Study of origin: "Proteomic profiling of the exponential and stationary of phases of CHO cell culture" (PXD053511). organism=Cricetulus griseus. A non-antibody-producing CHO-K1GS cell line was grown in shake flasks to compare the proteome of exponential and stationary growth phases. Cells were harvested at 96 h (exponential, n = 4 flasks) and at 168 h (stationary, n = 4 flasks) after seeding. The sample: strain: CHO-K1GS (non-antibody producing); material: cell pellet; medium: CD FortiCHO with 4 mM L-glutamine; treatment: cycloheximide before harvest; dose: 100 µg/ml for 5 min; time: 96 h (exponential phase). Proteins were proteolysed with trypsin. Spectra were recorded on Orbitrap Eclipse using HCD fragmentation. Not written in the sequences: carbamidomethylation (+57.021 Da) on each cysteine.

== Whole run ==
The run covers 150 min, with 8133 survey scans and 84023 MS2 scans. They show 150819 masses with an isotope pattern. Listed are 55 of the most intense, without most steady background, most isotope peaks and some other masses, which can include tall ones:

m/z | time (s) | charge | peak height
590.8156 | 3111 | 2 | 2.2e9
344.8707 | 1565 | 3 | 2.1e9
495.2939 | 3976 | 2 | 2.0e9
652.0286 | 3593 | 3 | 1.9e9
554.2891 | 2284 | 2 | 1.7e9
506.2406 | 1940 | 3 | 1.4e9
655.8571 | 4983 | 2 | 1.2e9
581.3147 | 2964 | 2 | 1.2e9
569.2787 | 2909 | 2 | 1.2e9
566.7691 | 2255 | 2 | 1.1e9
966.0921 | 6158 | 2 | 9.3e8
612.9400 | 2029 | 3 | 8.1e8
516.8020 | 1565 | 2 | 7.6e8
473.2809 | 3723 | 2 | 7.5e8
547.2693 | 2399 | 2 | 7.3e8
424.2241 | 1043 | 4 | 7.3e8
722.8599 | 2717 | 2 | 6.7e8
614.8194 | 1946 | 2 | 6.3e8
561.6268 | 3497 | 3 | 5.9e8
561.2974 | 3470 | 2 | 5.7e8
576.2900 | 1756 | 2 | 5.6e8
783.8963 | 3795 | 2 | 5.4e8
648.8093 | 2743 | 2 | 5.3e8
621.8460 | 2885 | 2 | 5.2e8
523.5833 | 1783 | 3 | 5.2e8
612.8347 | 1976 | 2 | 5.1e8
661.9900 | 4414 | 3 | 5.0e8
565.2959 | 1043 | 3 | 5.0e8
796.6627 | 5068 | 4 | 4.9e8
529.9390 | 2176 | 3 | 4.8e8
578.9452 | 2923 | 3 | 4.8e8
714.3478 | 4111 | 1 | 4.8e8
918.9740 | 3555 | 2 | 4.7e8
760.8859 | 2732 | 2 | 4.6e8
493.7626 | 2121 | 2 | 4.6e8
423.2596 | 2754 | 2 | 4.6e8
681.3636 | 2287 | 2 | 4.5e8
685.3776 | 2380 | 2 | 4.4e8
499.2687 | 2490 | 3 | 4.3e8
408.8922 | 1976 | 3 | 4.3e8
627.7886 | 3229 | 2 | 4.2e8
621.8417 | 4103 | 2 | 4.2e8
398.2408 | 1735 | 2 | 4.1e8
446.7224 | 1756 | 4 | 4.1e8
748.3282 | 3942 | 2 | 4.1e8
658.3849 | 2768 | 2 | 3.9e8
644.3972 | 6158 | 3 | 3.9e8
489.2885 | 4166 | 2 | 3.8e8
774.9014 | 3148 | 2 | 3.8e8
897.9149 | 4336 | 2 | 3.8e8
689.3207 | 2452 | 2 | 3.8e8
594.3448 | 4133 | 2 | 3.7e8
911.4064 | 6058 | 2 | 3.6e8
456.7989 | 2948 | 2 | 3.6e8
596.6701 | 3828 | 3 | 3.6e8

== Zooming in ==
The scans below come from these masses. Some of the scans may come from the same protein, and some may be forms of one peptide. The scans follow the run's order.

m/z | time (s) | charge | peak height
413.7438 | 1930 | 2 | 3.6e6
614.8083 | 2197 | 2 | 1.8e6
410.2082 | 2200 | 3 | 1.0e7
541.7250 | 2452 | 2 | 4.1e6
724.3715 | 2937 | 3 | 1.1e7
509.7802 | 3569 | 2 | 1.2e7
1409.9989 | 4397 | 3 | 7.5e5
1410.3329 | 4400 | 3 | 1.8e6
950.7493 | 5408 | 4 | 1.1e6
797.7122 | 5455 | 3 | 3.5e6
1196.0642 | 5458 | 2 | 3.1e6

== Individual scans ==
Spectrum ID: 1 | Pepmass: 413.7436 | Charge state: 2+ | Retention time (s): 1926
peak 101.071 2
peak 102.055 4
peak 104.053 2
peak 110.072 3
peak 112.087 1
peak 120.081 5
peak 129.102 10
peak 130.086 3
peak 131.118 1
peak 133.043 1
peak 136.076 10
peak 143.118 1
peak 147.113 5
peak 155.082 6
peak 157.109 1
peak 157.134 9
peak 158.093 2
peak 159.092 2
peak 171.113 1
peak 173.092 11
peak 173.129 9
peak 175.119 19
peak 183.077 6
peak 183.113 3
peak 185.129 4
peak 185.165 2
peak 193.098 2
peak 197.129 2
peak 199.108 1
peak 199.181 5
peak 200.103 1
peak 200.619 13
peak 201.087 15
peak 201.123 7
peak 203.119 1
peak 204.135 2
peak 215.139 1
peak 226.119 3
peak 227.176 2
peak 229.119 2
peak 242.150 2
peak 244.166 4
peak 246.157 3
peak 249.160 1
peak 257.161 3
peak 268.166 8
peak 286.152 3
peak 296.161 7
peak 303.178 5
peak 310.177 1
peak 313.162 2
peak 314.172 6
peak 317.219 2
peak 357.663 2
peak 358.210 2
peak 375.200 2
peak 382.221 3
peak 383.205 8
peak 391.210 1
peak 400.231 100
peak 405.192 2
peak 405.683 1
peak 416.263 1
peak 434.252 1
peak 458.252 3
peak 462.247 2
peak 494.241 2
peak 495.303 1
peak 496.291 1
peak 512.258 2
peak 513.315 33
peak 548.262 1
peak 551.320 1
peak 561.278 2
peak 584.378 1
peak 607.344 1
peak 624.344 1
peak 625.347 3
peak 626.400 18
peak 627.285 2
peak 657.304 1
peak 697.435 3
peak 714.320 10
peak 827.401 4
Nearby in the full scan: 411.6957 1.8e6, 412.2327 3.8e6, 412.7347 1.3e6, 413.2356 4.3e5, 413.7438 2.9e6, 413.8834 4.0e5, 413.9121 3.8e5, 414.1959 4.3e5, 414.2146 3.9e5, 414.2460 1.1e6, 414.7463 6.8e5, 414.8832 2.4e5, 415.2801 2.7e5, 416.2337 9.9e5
Ions assigned:
- y1, 175.119
- y2, 303.178
- y3, 400.231
- y4, 513.315
- y4(2+), 257.161
- y5, 626.400
- y6, 697.435
- b2, 201.087
- b3, 314.172
- y1-H2O, 157.109
- y1-NH3, 158.093
- y2-NH3, 286.152
- y3-H2O, 382.221
- y3-NH3, 383.205
- y4-H2O, 495.303
- y4-NH3, 496.291
- b2-H2O, 183.077
- b3-H2O, 296.161
- a1, 102.055
- a2, 173.092
- int(IL-CO), 199.181
- int(PQ), 226.119
- int(IL), 227.176
- immonium Q, 101.071
- immonium R-NH3, 112.087
Best candidate: EAILPQR (confidence 99%)
Source protein: Beta-glucuronidase (Gusb, A0A9J7G0H5)
Likely also present: AIEVLSDEHAR [z=3] - b2 185.129, y2 246.157, y4 512.258, y5 627.285, y6 714.320, y7 827.401

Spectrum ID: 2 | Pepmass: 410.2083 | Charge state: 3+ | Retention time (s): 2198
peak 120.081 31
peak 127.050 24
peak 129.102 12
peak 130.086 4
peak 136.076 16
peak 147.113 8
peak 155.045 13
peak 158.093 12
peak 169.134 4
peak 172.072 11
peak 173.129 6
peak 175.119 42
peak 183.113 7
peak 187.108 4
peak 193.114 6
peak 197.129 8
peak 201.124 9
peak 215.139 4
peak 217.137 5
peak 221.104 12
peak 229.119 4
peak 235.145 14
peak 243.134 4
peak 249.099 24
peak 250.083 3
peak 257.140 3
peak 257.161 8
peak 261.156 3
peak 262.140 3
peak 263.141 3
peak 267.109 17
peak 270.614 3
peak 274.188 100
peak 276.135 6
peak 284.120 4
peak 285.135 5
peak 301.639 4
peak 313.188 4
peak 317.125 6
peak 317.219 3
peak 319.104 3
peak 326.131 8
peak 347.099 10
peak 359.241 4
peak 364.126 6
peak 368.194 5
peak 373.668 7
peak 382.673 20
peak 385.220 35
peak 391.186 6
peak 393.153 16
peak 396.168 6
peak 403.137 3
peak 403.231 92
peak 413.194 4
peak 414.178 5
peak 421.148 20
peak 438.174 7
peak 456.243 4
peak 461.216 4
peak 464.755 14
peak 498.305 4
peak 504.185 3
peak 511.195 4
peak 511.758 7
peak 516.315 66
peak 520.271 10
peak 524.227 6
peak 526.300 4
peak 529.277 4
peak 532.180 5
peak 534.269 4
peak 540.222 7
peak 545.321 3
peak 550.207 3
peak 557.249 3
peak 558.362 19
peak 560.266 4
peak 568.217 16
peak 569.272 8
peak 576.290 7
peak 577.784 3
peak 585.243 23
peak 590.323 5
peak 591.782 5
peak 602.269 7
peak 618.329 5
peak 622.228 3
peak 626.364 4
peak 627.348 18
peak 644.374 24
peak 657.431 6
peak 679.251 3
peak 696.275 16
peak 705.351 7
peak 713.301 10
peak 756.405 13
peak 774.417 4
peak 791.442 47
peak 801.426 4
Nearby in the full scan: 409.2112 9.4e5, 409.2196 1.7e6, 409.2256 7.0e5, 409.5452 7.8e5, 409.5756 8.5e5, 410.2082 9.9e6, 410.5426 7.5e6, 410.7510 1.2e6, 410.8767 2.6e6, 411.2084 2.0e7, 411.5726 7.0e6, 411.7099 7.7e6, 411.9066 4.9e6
Ions assigned:
- y1, 175.119
- y2, 274.188
- y3, 403.231
- y4, 516.315
- y5, 644.374
- y6, 791.442
- y7(2+), 464.755
- y8(2+), 529.277
- b2, 172.072
- b4, 438.174
- b5, 585.243
- b6, 713.301
- y1-NH3, 158.093
- y2-NH3, 257.161
- y3-H2O, 385.220
- y3-H2O(2+), 193.114
- y4-H2O, 498.305
- y5-H2O, 626.364
- y5-NH3, 627.348
- y6-NH3, 774.417
- y7-NH3(2+), 456.243
- y8-H2O(2+), 520.271
- y9-NH3(2+), 577.784
- b2-NH3, 155.045
- b4-NH3, 421.148
- b5-NH3, 568.217
- b5-H2O(2+), 284.120
- b6-NH3, 696.275
- a5, 557.249
- int(EV-CO), 201.124
- int(LE-CO), 215.139
- int(EV), 229.119
- int(LE), 243.134
- int(EH-H2O), 249.099
- int(HF-CO), 257.140
- int(EH), 267.109
- int(FQ), 276.135
- int(HF), 285.135
- int(EHF-H2O), 396.168
- int(HFQ), 413.194
- int(EHF), 414.178
- immonium F, 120.081
Best candidate: GNEHFQLEVR (confidence 99%)
Source protein: Beta-glucuronidase (Gusb, A0A9J7G0H5)

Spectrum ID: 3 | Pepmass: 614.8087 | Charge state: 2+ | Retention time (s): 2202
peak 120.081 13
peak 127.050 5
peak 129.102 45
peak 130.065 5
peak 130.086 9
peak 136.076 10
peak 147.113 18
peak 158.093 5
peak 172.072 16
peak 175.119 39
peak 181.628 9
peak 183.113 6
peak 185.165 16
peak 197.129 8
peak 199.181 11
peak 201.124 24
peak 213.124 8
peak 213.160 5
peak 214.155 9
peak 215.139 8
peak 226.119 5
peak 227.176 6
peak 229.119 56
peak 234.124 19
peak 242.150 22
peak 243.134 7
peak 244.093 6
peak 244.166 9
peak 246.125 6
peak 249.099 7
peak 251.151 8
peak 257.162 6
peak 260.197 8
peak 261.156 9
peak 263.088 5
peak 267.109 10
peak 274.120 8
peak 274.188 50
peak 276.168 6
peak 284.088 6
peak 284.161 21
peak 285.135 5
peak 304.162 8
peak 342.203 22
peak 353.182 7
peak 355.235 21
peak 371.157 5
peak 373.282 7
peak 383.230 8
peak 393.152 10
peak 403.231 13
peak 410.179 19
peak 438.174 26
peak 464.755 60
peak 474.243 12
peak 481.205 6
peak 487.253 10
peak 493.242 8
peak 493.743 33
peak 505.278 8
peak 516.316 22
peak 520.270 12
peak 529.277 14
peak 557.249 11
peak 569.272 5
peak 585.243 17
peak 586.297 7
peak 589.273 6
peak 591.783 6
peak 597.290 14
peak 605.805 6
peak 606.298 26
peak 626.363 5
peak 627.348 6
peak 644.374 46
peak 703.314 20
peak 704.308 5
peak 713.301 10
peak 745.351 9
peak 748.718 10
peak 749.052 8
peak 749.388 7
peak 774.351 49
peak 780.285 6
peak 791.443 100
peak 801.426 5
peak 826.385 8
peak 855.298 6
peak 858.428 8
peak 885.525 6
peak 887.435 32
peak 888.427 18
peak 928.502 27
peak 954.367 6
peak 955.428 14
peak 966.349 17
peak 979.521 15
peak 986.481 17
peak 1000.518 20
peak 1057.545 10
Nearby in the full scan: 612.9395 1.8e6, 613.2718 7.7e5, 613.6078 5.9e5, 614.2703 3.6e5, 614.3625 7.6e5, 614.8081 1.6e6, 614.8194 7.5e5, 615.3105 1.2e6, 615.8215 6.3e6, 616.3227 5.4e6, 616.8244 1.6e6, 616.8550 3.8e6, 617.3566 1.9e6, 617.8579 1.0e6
Same neutral mass as scan 2, at another charge and at about the same time. Recurring here: that scan's y1, y2, y3, y4, y5, y6, y7(2+) and y8(2+).
Ions assigned:
- y1, 175.119
- y2, 274.188
- y3, 403.231
- y4, 516.316
- y5, 644.374
- y6, 791.443
- y7, 928.502
- y7(2+), 464.755
- y8, 1057.545
- y8(2+), 529.277
- y9(2+), 586.297
- b2, 172.072
- b4, 438.174
- b5, 585.243
- b6, 713.301
- b7, 826.385
- b8, 955.428
- y1-NH3, 158.093
- y2-NH3, 257.162
- y5-H2O, 626.363
- y5-NH3, 627.348
- y8-H2O(2+), 520.270
- b3-NH3, 284.088
- a4, 410.179
- a5, 557.249
- precursor-H2O(2+), 605.805
- precursor-NH3(2+), 606.298
- int(LEV), 342.203
- immonium F, 120.081
Best candidate: GNEHFQLEVR (confidence 99%)
Source protein: Beta-glucuronidase (Gusb, A0A9J7G0H5)

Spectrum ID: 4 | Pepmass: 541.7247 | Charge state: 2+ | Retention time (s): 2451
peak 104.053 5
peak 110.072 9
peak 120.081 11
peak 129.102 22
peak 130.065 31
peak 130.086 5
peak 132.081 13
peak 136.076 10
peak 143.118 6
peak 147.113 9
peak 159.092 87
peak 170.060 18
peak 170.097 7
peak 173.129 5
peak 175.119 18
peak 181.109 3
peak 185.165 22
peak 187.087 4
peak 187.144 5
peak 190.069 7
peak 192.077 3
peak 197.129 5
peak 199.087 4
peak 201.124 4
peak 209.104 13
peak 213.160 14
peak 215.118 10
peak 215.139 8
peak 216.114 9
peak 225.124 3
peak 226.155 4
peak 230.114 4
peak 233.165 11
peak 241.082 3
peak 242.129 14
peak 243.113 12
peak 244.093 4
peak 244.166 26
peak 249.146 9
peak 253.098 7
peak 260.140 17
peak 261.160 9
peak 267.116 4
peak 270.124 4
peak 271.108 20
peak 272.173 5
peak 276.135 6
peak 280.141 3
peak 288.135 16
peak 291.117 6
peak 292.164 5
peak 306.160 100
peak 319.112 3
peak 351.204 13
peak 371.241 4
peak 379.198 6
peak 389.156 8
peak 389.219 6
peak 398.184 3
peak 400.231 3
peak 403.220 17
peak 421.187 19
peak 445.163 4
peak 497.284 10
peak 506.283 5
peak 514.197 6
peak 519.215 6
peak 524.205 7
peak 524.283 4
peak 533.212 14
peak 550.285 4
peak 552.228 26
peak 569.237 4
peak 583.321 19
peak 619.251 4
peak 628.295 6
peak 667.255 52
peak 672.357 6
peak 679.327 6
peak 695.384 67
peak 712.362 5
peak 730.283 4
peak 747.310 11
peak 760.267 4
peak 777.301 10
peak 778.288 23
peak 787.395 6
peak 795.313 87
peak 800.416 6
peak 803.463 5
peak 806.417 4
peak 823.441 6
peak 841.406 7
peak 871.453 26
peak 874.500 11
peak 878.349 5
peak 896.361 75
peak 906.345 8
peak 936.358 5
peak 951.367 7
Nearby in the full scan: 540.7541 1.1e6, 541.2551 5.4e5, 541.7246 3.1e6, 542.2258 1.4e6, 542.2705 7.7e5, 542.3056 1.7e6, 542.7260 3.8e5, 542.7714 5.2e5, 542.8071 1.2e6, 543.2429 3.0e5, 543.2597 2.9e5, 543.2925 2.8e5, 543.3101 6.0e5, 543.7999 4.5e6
Ions assigned:
- y1, 175.119
- y2, 306.160
- y3, 421.187
- y4, 552.228
- y5, 667.255
- y6, 795.313
- y7, 896.361
- b2, 288.135
- y6-NH3, 778.288
- y6-H2O(2+), 389.156
- y7-H2O, 878.349
- b2-H2O, 270.124
- b3-H2O, 398.184
- b4-NH3, 514.197
- b6-NH3, 760.267
- a2, 260.140
- precursor-NH3(2+), 533.212
- int(TQ), 230.114
- int(QD), 244.093
- immonium M, 104.053
- immonium W, 159.092
Best candidate: WTQDMDMR (confidence 99%)
Source protein: Beta-glucuronidase (Gusb, A0A9J7G0H5)
Likely also present: IFQPTPPGAR [z=2] - b2 261.160, b3 389.219, y4 400.231, y5 497.284, y7 695.384, y8 823.441

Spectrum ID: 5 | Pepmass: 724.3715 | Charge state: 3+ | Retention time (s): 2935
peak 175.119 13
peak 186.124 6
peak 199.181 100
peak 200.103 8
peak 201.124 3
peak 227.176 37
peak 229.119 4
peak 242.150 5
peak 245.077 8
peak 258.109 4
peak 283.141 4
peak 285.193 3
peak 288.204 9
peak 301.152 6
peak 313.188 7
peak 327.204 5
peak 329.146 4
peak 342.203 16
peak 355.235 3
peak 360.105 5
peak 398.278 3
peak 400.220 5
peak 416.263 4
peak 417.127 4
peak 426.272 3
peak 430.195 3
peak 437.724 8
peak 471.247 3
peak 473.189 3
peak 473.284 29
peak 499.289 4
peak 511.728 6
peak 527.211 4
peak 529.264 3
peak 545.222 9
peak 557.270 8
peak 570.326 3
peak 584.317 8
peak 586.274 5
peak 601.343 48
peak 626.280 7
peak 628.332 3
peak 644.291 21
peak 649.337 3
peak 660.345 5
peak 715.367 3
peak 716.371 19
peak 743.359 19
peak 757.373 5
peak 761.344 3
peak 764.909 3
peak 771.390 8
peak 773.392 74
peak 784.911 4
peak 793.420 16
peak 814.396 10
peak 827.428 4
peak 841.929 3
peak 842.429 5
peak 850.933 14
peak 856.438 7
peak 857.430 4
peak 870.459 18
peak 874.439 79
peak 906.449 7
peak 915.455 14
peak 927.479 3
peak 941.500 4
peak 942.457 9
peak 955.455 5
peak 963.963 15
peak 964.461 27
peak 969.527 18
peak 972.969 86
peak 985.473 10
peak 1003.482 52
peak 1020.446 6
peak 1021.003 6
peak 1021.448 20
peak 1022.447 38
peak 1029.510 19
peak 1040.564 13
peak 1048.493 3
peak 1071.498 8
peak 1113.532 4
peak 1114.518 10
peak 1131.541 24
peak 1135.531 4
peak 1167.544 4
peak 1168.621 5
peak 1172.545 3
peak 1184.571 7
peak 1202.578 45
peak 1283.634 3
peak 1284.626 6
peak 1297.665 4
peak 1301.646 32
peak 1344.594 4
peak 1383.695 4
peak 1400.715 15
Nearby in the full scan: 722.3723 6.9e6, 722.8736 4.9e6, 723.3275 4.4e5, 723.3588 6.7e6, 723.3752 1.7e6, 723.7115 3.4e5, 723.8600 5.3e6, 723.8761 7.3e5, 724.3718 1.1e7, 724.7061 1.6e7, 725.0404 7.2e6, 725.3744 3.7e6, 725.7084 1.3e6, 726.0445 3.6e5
Ions assigned:
- y1, 175.119
- y2, 288.204
- y3, 416.263
- y4, 473.284
- y5, 601.343
- y6, 716.371
- y7, 773.392
- y8, 874.439
- y8(2+), 437.724
- y9, 1003.482
- y10, 1131.541
- y11, 1202.578
- y12, 1301.646
- y13, 1400.715
- y14(2+), 764.909
- y15(2+), 793.420
- y16(2+), 850.933
- y17(2+), 915.455
- y18(2+), 972.969
- y19(2+), 1029.510
- b2, 227.176
- b3, 342.203
- b4, 471.247
- b5, 586.274
- b7, 771.390
- b8, 870.459
- b9, 969.527
- b10, 1040.564
- b11, 1168.621
- b12, 1297.665
- b12(2+), 649.337
- b18(2+), 942.457
- y5-NH3, 584.317
- y9-H2O, 985.473
- y10-H2O, 1113.532
- y10-NH3, 1114.518
- y10-H2O(2+), 557.270
- y11-H2O, 1184.571
- y12-H2O, 1283.634
- y12-NH3, 1284.626
- y13-NH3, 1383.695
- y15-NH3(2+), 784.911
- y16-H2O(2+), 841.929
- y17-H2O(2+), 906.449
- y18-H2O(2+), 963.963
- y18-NH3(2+), 964.461
- y19-NH3(2+), 1021.003
- a2, 199.181
- int(GK), 186.124
- int(AQ), 200.103
- int(LD-CO), 201.124
- int(LD), 229.119
- int(DE), 245.077
- int(QE), 258.109
- int(GKV), 285.193
- int(DGK), 301.152
- int(AQE), 329.146
- int(DED), 360.105
- int(KVVA), 398.278
- int(DGKV), 400.220
- int(DEDG), 417.127
- int(EDGK), 430.195
- int(LDED), 473.189
- y16-H2O(2+) isotope, 842.429
Best candidate: LLDEDGKVVAQETGDQGQLR (confidence 99%)
Source protein: Beta-glucuronidase (Gusb, A0A9J7G0H5)
Likely also present: VAAALPGMESTQDR [z=2] - b3 242.150, b4 313.188, b5 426.272, y9 1020.446

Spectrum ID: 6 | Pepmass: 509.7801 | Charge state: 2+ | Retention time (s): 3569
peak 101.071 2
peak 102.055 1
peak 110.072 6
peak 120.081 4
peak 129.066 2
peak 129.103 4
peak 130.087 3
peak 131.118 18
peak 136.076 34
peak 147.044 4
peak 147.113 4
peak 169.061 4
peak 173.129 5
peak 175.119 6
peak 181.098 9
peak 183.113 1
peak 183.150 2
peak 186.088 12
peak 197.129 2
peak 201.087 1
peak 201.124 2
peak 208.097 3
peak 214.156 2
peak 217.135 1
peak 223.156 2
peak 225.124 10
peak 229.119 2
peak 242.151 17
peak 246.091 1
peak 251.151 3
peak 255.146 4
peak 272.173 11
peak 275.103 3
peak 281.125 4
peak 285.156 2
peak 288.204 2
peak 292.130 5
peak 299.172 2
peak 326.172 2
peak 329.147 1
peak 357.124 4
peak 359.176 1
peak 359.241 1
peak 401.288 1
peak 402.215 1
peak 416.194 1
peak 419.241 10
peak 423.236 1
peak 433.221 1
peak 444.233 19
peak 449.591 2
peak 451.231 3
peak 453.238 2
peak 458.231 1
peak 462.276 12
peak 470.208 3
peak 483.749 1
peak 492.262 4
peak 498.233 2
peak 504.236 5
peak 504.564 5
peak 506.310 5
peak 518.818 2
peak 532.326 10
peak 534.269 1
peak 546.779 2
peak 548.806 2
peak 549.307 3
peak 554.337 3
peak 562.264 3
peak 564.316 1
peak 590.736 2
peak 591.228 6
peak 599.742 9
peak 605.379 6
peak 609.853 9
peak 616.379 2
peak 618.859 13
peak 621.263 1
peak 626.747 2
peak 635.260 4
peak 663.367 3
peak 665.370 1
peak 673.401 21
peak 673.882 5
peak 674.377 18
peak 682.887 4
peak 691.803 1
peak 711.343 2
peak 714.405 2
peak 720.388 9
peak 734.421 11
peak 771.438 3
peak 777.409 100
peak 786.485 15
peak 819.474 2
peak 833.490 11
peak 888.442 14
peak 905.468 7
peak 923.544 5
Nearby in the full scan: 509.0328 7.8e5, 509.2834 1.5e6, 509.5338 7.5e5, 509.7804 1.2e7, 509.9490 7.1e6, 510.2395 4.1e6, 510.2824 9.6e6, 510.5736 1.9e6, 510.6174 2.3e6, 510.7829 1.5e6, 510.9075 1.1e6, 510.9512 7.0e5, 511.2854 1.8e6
Ions assigned:
- y1, 175.119
- y2, 272.173
- y3, 419.241
- y4, 532.326
- y5, 663.367
- y6, 720.388
- y7, 777.409
- y8, 905.468
- y8(2+), 453.238
- b2, 242.151
- b3, 299.172
- y2-NH3, 255.146
- y3-NH3, 402.215
- y8-NH3, 888.442
- b2-NH3, 225.124
- b5-NH3, 470.208
- a2, 214.156
- int(GGM), 246.091
- int(GGML), 359.176
- immonium Q, 101.071
- immonium F, 120.081
Best candidate: LQGGMLFPR (confidence 99%)
Source protein: Beta-glucuronidase (Gusb, A0A9J7G0H5)

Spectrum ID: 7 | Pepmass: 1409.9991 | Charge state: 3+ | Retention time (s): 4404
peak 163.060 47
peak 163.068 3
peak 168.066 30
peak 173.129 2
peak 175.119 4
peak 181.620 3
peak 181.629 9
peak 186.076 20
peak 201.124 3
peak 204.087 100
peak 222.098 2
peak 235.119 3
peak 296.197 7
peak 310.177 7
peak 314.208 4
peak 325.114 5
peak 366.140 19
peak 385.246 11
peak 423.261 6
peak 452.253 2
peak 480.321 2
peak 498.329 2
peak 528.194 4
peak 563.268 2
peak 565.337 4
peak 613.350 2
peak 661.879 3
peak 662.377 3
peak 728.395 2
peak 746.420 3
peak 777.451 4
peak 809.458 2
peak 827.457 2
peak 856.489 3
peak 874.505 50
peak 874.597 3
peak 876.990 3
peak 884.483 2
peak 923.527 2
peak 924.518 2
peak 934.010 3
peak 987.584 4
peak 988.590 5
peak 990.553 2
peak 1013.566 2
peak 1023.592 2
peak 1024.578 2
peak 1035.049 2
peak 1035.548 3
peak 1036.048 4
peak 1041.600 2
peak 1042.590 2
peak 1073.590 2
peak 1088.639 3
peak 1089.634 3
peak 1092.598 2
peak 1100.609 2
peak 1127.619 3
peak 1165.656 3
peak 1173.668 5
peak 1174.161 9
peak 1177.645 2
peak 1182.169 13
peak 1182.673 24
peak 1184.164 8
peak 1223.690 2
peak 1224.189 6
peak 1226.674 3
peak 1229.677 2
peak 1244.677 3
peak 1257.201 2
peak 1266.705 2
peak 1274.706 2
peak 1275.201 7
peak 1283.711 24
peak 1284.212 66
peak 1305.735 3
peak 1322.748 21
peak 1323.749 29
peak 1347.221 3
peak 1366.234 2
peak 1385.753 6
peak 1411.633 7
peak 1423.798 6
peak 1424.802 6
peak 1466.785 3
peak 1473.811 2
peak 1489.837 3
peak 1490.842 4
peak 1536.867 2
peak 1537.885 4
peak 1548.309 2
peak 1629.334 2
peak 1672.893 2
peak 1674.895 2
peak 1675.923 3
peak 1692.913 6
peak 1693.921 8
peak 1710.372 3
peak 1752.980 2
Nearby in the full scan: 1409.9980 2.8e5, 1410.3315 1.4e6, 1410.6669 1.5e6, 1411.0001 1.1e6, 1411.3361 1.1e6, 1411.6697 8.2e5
Ions assigned:
- y2, 310.177
- y3, 423.261
- y7, 777.451
- y8, 874.505
- y9, 987.584
- y10, 1088.639
- y11(2+), 613.350
- y12, 1322.748
- y12(2+), 661.879
- y13, 1423.798
- b2, 201.124
- b3, 314.208
- b4, 385.246
- b5, 498.329
- b8, 827.457
- b10, 1041.600
- b14, 1489.837
- y8-H2O, 856.489
- b3-H2O, 296.197
- b5-H2O, 480.321
- b8-H2O, 809.458
- b9-NH3, 923.527
- b10-H2O, 1023.592
- b10-NH3, 1024.578
- b21-NH3(2+), 1100.609
- a2, 173.129
- oxonium HexNAc-2H2O, 168.066
- oxonium HexNAc-H2O, 186.076
- oxonium HexNAc, 204.087
- oxonium HexHexNAc, 366.140
- oxonium Hex2HexNAc, 528.194
- Y0(2+), 1182.169
- Y1(2+), 1283.711
- int(PH), 235.119
- int(PPGSI), 452.253
- int(PPGSII), 565.337
- y12(2+) isotope, 662.377
- y9 isotope, 988.590
- y10 isotope, 1089.634
- Y0(2+) isotope, 1182.673
- Y1(2+) isotope, 1284.212
- y12 isotope, 1323.749
- y13 isotope, 1424.802
- b14 isotope, 1490.842
Best candidate: VTIAIN(+1864.63)NTLTPHTLPPGSIIYK (confidence 90%)
Source protein: Beta-glucuronidase (Gusb, A0A9J7G0H5)

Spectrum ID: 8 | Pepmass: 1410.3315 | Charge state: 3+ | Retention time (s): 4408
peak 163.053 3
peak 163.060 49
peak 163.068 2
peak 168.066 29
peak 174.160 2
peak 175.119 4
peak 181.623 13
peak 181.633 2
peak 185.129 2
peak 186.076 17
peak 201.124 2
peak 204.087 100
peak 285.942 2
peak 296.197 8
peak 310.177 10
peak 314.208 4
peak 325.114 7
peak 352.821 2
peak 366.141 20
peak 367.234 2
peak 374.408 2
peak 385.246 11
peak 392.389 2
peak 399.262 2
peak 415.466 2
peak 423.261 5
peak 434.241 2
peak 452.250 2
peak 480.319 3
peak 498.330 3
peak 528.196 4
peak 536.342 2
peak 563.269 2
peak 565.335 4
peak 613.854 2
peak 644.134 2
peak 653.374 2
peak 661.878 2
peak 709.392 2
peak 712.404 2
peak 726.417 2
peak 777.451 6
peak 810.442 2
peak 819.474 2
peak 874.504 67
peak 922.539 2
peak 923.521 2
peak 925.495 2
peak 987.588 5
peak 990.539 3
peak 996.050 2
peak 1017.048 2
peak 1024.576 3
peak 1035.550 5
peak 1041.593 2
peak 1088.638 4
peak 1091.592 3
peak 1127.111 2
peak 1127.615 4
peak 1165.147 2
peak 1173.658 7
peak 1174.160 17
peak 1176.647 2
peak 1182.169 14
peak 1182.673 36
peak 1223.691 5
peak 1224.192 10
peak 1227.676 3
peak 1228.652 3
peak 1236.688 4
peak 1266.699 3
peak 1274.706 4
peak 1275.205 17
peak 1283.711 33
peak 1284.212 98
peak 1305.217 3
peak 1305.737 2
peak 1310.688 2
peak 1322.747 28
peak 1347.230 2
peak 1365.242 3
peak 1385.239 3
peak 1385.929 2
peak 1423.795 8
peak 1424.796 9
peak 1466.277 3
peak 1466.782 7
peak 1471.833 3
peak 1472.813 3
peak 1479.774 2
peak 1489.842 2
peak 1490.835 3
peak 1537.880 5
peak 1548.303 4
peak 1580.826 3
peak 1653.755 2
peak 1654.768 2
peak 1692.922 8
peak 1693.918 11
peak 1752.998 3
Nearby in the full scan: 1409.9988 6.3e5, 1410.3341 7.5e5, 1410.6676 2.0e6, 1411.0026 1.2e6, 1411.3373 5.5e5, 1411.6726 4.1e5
Ions assigned:
- y2, 310.177
- y3, 423.261
- y4, 536.342
- y7, 777.451
- y8, 874.504
- y9, 987.588
- y10, 1088.638
- y12, 1322.747
- y12(2+), 661.878
- y13, 1423.795
- y13(2+), 712.404
- y15(2+), 819.474
- b2, 201.124
- b3, 314.208
- b4, 385.246
- b5, 498.330
- b7, 726.417
- b10, 1041.593
- b14, 1489.842
- b3-H2O, 296.197
- b4-H2O, 367.234
- b5-H2O, 480.319
- b7-NH3, 709.392
- b8-NH3, 810.442
- b9-H2O, 922.539
- b9-NH3, 923.521
- b10-NH3, 1024.576
- b14-H2O, 1471.833
- b14-NH3, 1472.813
- oxonium HexNAc-2H2O, 168.066
- oxonium HexNAc-H2O, 186.076
- oxonium HexNAc, 204.087
- oxonium HexHexNAc, 366.141
- oxonium Hex2HexNAc, 528.196
- Y0(2+), 1182.169
- Y1(2+), 1283.711
- Y3(2+), 1466.277
- int(IA), 185.129
- int(TIAI), 399.262
- int(PPGSI), 452.250
- int(PPGSII), 565.335
- Y0(2+) isotope, 1182.673
- Y1(2+) isotope, 1284.212
- y13 isotope, 1424.796
- Y3(2+) isotope, 1466.782
- b14 isotope, 1490.835
Best candidate: VTIAIN(+1864.63)NTLTPHTLPPGSIIYK selected as M+1 (confidence 90%)
Source protein: Beta-glucuronidase (Gusb, A0A9J7G0H5)

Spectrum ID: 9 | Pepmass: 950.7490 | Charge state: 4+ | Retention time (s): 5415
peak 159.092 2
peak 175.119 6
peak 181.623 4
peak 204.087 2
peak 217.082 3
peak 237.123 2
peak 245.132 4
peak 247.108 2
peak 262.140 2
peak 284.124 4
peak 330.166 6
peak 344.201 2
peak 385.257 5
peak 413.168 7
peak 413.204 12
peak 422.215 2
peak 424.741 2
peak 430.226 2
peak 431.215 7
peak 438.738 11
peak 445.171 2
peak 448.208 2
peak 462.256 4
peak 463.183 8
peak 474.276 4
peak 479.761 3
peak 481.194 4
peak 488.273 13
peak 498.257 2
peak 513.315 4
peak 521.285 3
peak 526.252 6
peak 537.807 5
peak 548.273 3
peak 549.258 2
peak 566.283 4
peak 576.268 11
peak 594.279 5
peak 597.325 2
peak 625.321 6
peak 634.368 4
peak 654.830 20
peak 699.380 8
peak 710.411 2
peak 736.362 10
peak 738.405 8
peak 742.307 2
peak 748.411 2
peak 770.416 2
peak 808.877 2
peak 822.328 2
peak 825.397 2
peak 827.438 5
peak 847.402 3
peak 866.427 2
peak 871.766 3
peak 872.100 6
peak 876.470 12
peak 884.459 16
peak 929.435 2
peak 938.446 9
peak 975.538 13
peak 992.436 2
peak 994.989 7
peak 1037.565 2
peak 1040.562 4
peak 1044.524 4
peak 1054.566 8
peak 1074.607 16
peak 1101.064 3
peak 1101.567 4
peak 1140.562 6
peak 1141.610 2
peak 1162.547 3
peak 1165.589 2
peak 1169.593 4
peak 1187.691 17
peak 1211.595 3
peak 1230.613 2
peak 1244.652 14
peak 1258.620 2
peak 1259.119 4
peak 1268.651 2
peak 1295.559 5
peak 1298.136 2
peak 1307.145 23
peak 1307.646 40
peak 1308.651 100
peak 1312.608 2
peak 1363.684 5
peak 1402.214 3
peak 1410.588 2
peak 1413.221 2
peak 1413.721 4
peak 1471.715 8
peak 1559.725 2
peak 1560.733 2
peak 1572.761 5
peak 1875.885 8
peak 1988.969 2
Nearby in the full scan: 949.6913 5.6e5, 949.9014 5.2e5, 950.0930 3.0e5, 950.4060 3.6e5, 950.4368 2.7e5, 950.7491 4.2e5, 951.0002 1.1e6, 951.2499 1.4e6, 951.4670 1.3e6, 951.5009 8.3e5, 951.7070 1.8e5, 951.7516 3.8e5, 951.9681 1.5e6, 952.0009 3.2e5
Ions assigned:
- y1, 175.119
- y3, 385.257
- y4, 513.315
- y6, 699.380
- y7, 770.416
- y8, 827.438
- y9, 884.459
- y11, 1054.566
- y12, 1169.593
- y13, 1268.651
- y16(2+), 825.397
- y18, 1875.885
- y18(2+), 938.446
- y19, 1988.969
- y19(2+), 994.989
- y20(2+), 1044.524
- y21(2+), 1101.064
- y22(2+), 1165.589
- y24(2+), 1258.620
- y25(2+), 1307.145
- y25(3+), 871.766
- y26(2+), 1363.684
- y27(2+), 1413.221
- b4, 422.215
- b5, 521.285
- b6, 634.368
- b7, 748.411
- b8, 876.470
- b8(2+), 438.738
- b9, 975.538
- b9(2+), 488.273
- b10, 1074.607
- b10(2+), 537.807
- b11, 1187.691
- b26(2+), 1402.214
- y18-H2O(2+), 929.435
- y25-H2O(2+), 1298.136
- b8-NH3(2+), 430.226
- b9-NH3(2+), 479.761
- int(PGE), 284.124
- int(PGEE), 413.168
- int(PGEEL), 526.252
- int(PGEELV), 625.321
- y25(3+) isotope, 872.100
- y21(2+) isotope, 1101.567
- y24(2+) isotope, 1259.119
- y25(2+) isotope, 1307.646
- y27(2+) isotope, 1413.721
Best candidate: VAHNVLNQVVLPGEELVLPEHEDVDGLGGAGEQPLR (confidence 99%)
Source protein: Exosome complex component RRP40 (Exosc3, A0A3L7I3A1)
Likely also present: TDITYPAGFM(+15.99)DVISIDK [z=2] - b2 217.082, y2 262.140, b3 330.166, b4 431.215, y4 462.256, b5 594.279, y10 1140.562, y11 1211.595, y12 1308.651, y13 1471.715, y14 1572.761

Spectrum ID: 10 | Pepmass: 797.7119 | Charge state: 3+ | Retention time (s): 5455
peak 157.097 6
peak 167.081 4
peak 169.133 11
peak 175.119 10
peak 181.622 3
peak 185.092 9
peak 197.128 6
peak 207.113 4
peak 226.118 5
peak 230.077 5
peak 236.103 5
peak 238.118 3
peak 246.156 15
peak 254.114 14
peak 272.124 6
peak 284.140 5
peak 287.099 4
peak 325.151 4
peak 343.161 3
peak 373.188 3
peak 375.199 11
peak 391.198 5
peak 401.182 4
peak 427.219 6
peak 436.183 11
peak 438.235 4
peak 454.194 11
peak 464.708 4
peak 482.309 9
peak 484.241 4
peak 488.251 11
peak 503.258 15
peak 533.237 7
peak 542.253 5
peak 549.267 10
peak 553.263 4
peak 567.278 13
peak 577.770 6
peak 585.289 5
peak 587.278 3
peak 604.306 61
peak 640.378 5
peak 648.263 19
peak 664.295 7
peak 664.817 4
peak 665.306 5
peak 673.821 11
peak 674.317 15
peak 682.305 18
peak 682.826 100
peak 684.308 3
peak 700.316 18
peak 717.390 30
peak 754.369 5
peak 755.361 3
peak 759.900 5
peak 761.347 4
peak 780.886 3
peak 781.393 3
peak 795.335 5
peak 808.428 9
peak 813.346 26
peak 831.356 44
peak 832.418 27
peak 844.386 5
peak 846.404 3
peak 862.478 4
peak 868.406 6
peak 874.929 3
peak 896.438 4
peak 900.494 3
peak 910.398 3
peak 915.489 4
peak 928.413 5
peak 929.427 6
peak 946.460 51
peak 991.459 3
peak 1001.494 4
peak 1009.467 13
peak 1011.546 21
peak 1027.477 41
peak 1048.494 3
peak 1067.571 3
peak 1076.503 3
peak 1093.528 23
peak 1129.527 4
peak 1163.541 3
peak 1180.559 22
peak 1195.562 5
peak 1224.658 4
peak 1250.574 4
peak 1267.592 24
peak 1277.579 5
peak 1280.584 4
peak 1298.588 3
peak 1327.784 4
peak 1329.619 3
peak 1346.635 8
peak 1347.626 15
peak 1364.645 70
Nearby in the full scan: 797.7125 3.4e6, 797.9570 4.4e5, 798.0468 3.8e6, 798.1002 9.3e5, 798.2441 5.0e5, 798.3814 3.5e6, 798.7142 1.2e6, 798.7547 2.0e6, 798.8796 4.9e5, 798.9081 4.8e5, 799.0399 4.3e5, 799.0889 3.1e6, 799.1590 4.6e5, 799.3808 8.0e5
Ions assigned:
- y1, 175.119
- y2, 246.156
- y3, 375.199
- y4, 503.258
- y5, 604.306
- y6, 717.390
- y7, 832.418
- y8, 946.460
- y9, 1093.528
- y10, 1180.559
- y11, 1267.592
- y12, 1364.645
- y12(2+), 682.826
- y14(2+), 780.886
- y15(2+), 846.404
- b6, 585.289
- b7, 700.316
- b8, 831.356
- b9, 928.413
- b10, 1027.477
- b13, 1298.588
- y5-NH3, 587.278
- y8-NH3, 929.427
- y9-NH3, 1076.503
- y10-NH3, 1163.541
- y11-NH3, 1250.574
- y12-H2O, 1346.635
- y12-NH3, 1347.626
- y12-H2O(2+), 673.821
- y12-NH3(2+), 674.317
- b5-H2O, 454.194
- b6-H2O, 567.278
- b7-H2O, 682.305
- b8-H2O, 813.346
- b9-H2O, 910.398
- b10-H2O, 1009.467
- b13-H2O, 1280.584
- int(PS-CO), 157.097
- int(PS-H2O), 167.081
- int(PV-CO), 169.133
- int(PS), 185.092
- int(PV), 197.128
- int(ND), 230.077
- int(PSS-H2O), 254.114
- int(PSS), 272.124
- int(NDI), 343.161
- int(PTLD), 427.219
- int(SSFN), 436.183
- int(PSSFN), 533.237
- int(PSSFND), 648.263
- y14(2+) isotope, 781.393
Best candidate: ESGPTLDMPVPSSFNDITQEAR (confidence 99%)
Source protein: Beta-glucuronidase (Gusb, A0A9J7G0H5)

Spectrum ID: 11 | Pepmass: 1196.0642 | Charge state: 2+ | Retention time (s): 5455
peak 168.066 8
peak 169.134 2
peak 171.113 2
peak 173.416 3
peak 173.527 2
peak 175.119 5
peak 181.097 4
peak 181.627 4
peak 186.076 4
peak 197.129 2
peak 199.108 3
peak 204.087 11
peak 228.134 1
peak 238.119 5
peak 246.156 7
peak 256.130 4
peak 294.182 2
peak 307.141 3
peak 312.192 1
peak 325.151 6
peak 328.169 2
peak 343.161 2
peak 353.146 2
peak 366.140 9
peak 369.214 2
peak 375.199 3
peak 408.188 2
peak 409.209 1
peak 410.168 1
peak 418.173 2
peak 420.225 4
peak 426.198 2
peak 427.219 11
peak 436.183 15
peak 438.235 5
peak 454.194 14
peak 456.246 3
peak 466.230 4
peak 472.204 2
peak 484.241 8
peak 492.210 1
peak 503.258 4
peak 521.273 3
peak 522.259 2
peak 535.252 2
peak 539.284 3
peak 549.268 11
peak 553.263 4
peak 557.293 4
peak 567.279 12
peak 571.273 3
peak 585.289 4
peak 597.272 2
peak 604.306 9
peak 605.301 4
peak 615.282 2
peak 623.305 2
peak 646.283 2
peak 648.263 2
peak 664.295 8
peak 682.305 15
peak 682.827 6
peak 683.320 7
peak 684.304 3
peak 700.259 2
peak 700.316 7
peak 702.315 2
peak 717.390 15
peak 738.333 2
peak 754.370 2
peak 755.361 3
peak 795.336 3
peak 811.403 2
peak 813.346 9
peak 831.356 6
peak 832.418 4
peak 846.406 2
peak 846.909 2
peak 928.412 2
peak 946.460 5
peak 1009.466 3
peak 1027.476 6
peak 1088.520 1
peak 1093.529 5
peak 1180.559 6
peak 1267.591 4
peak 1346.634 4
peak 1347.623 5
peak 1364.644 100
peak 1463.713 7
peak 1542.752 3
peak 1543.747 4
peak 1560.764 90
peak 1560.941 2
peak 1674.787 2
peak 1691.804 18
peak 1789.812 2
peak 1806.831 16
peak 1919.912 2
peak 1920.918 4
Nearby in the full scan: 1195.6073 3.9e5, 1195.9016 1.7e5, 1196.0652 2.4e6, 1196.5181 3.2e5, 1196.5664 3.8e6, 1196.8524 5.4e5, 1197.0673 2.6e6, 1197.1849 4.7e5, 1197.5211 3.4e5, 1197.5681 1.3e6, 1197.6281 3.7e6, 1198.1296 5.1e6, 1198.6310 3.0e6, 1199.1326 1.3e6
The same neutral mass as scan 10, at another charge and at about the same time. The peaks in common include scan 10's y7, y8, y9, y10, y11, y12, y12(2+) and y15(2+).
Ions assigned:
- y1, 175.119
- y2, 246.156
- y3, 375.199
- y4, 503.258
- y5, 604.306
- y6, 717.390
- y7, 832.418
- y8, 946.460
- y9, 1093.529
- y10, 1180.559
- y11, 1267.591
- y12, 1364.644
- y12(2+), 682.827
- y13, 1463.713
- y14, 1560.764
- y15, 1691.804
- y15(2+), 846.406
- y16, 1806.831
- y17, 1919.912
- b5, 472.204
- b6, 585.289
- b7, 700.316
- b8, 831.356
- b9, 928.412
- b10, 1027.476
- y12-H2O, 1346.634
- y12-NH3, 1347.623
- y14-H2O, 1542.752
- y14-NH3, 1543.747
- y15-NH3, 1674.787
- y16-NH3, 1789.812
- b4-H2O, 353.146
- b5-H2O, 454.194
- b6-H2O, 567.279
- b7-H2O, 682.305
- b8-H2O, 813.346
- b10-H2O, 1009.466
- a6, 557.293
- int(PV-CO), 169.134
- int(PT-CO), 171.113
- int(PT-H2O), 181.097
- int(PV), 197.129
- int(PT), 199.108
- int(GPT-H2O), 238.119
- int(GPT), 256.130
- int(PVP), 294.182
- int(PTL), 312.192
- int(MPV), 328.169
- int(NDI), 343.161
- int(GPTL), 369.214
- int(PTLD), 427.219
- int(SSFN), 436.183
- int(PSSFND), 648.263
- y15(2+) isotope, 846.909
- y17 isotope, 1920.918
Best candidate: ESGPTLDMPVPSSFNDITQEAR (confidence 99%)
Source protein: Beta-glucuronidase (Gusb, A0A9J7G0H5)

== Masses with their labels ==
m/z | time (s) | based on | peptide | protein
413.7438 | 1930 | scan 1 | EAILPQR | Gusb
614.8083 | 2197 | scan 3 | GNEHFQLEVR | Gusb
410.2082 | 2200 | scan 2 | GNEHFQLEVR | Gusb
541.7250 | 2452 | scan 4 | WTQDMDMR | Gusb
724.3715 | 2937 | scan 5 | LLDEDGKVVAQETGDQGQLR | Gusb
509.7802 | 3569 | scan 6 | LQGGMLFPR | Gusb
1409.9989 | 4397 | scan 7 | VTIAIN(+1864.63)NTLTPHTLPPGSIIYK | Gusb
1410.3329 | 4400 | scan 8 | VTIAIN(+1864.63)NTLTPHTLPPGSIIYK selected as M+1 | Gusb
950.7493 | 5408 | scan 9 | VAHNVLNQVVLPGEELVLPEHEDVDGLGGAGEQPLR | Exosc3
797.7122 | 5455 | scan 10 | ESGPTLDMPVPSSFNDITQEAR | Gusb
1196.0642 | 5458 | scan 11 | ESGPTLDMPVPSSFNDITQEAR | Gusb

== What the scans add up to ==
- Scans 1, 2, 3, 4, 5, 6, 7, 8, 10 and 11: 7 peptides of Beta-glucuronidase (Gusb, A0A9J7G0H5). These scans cover residues 30-38, 86-107, 120-134, 183-204 and 267-296 of its 676 residues.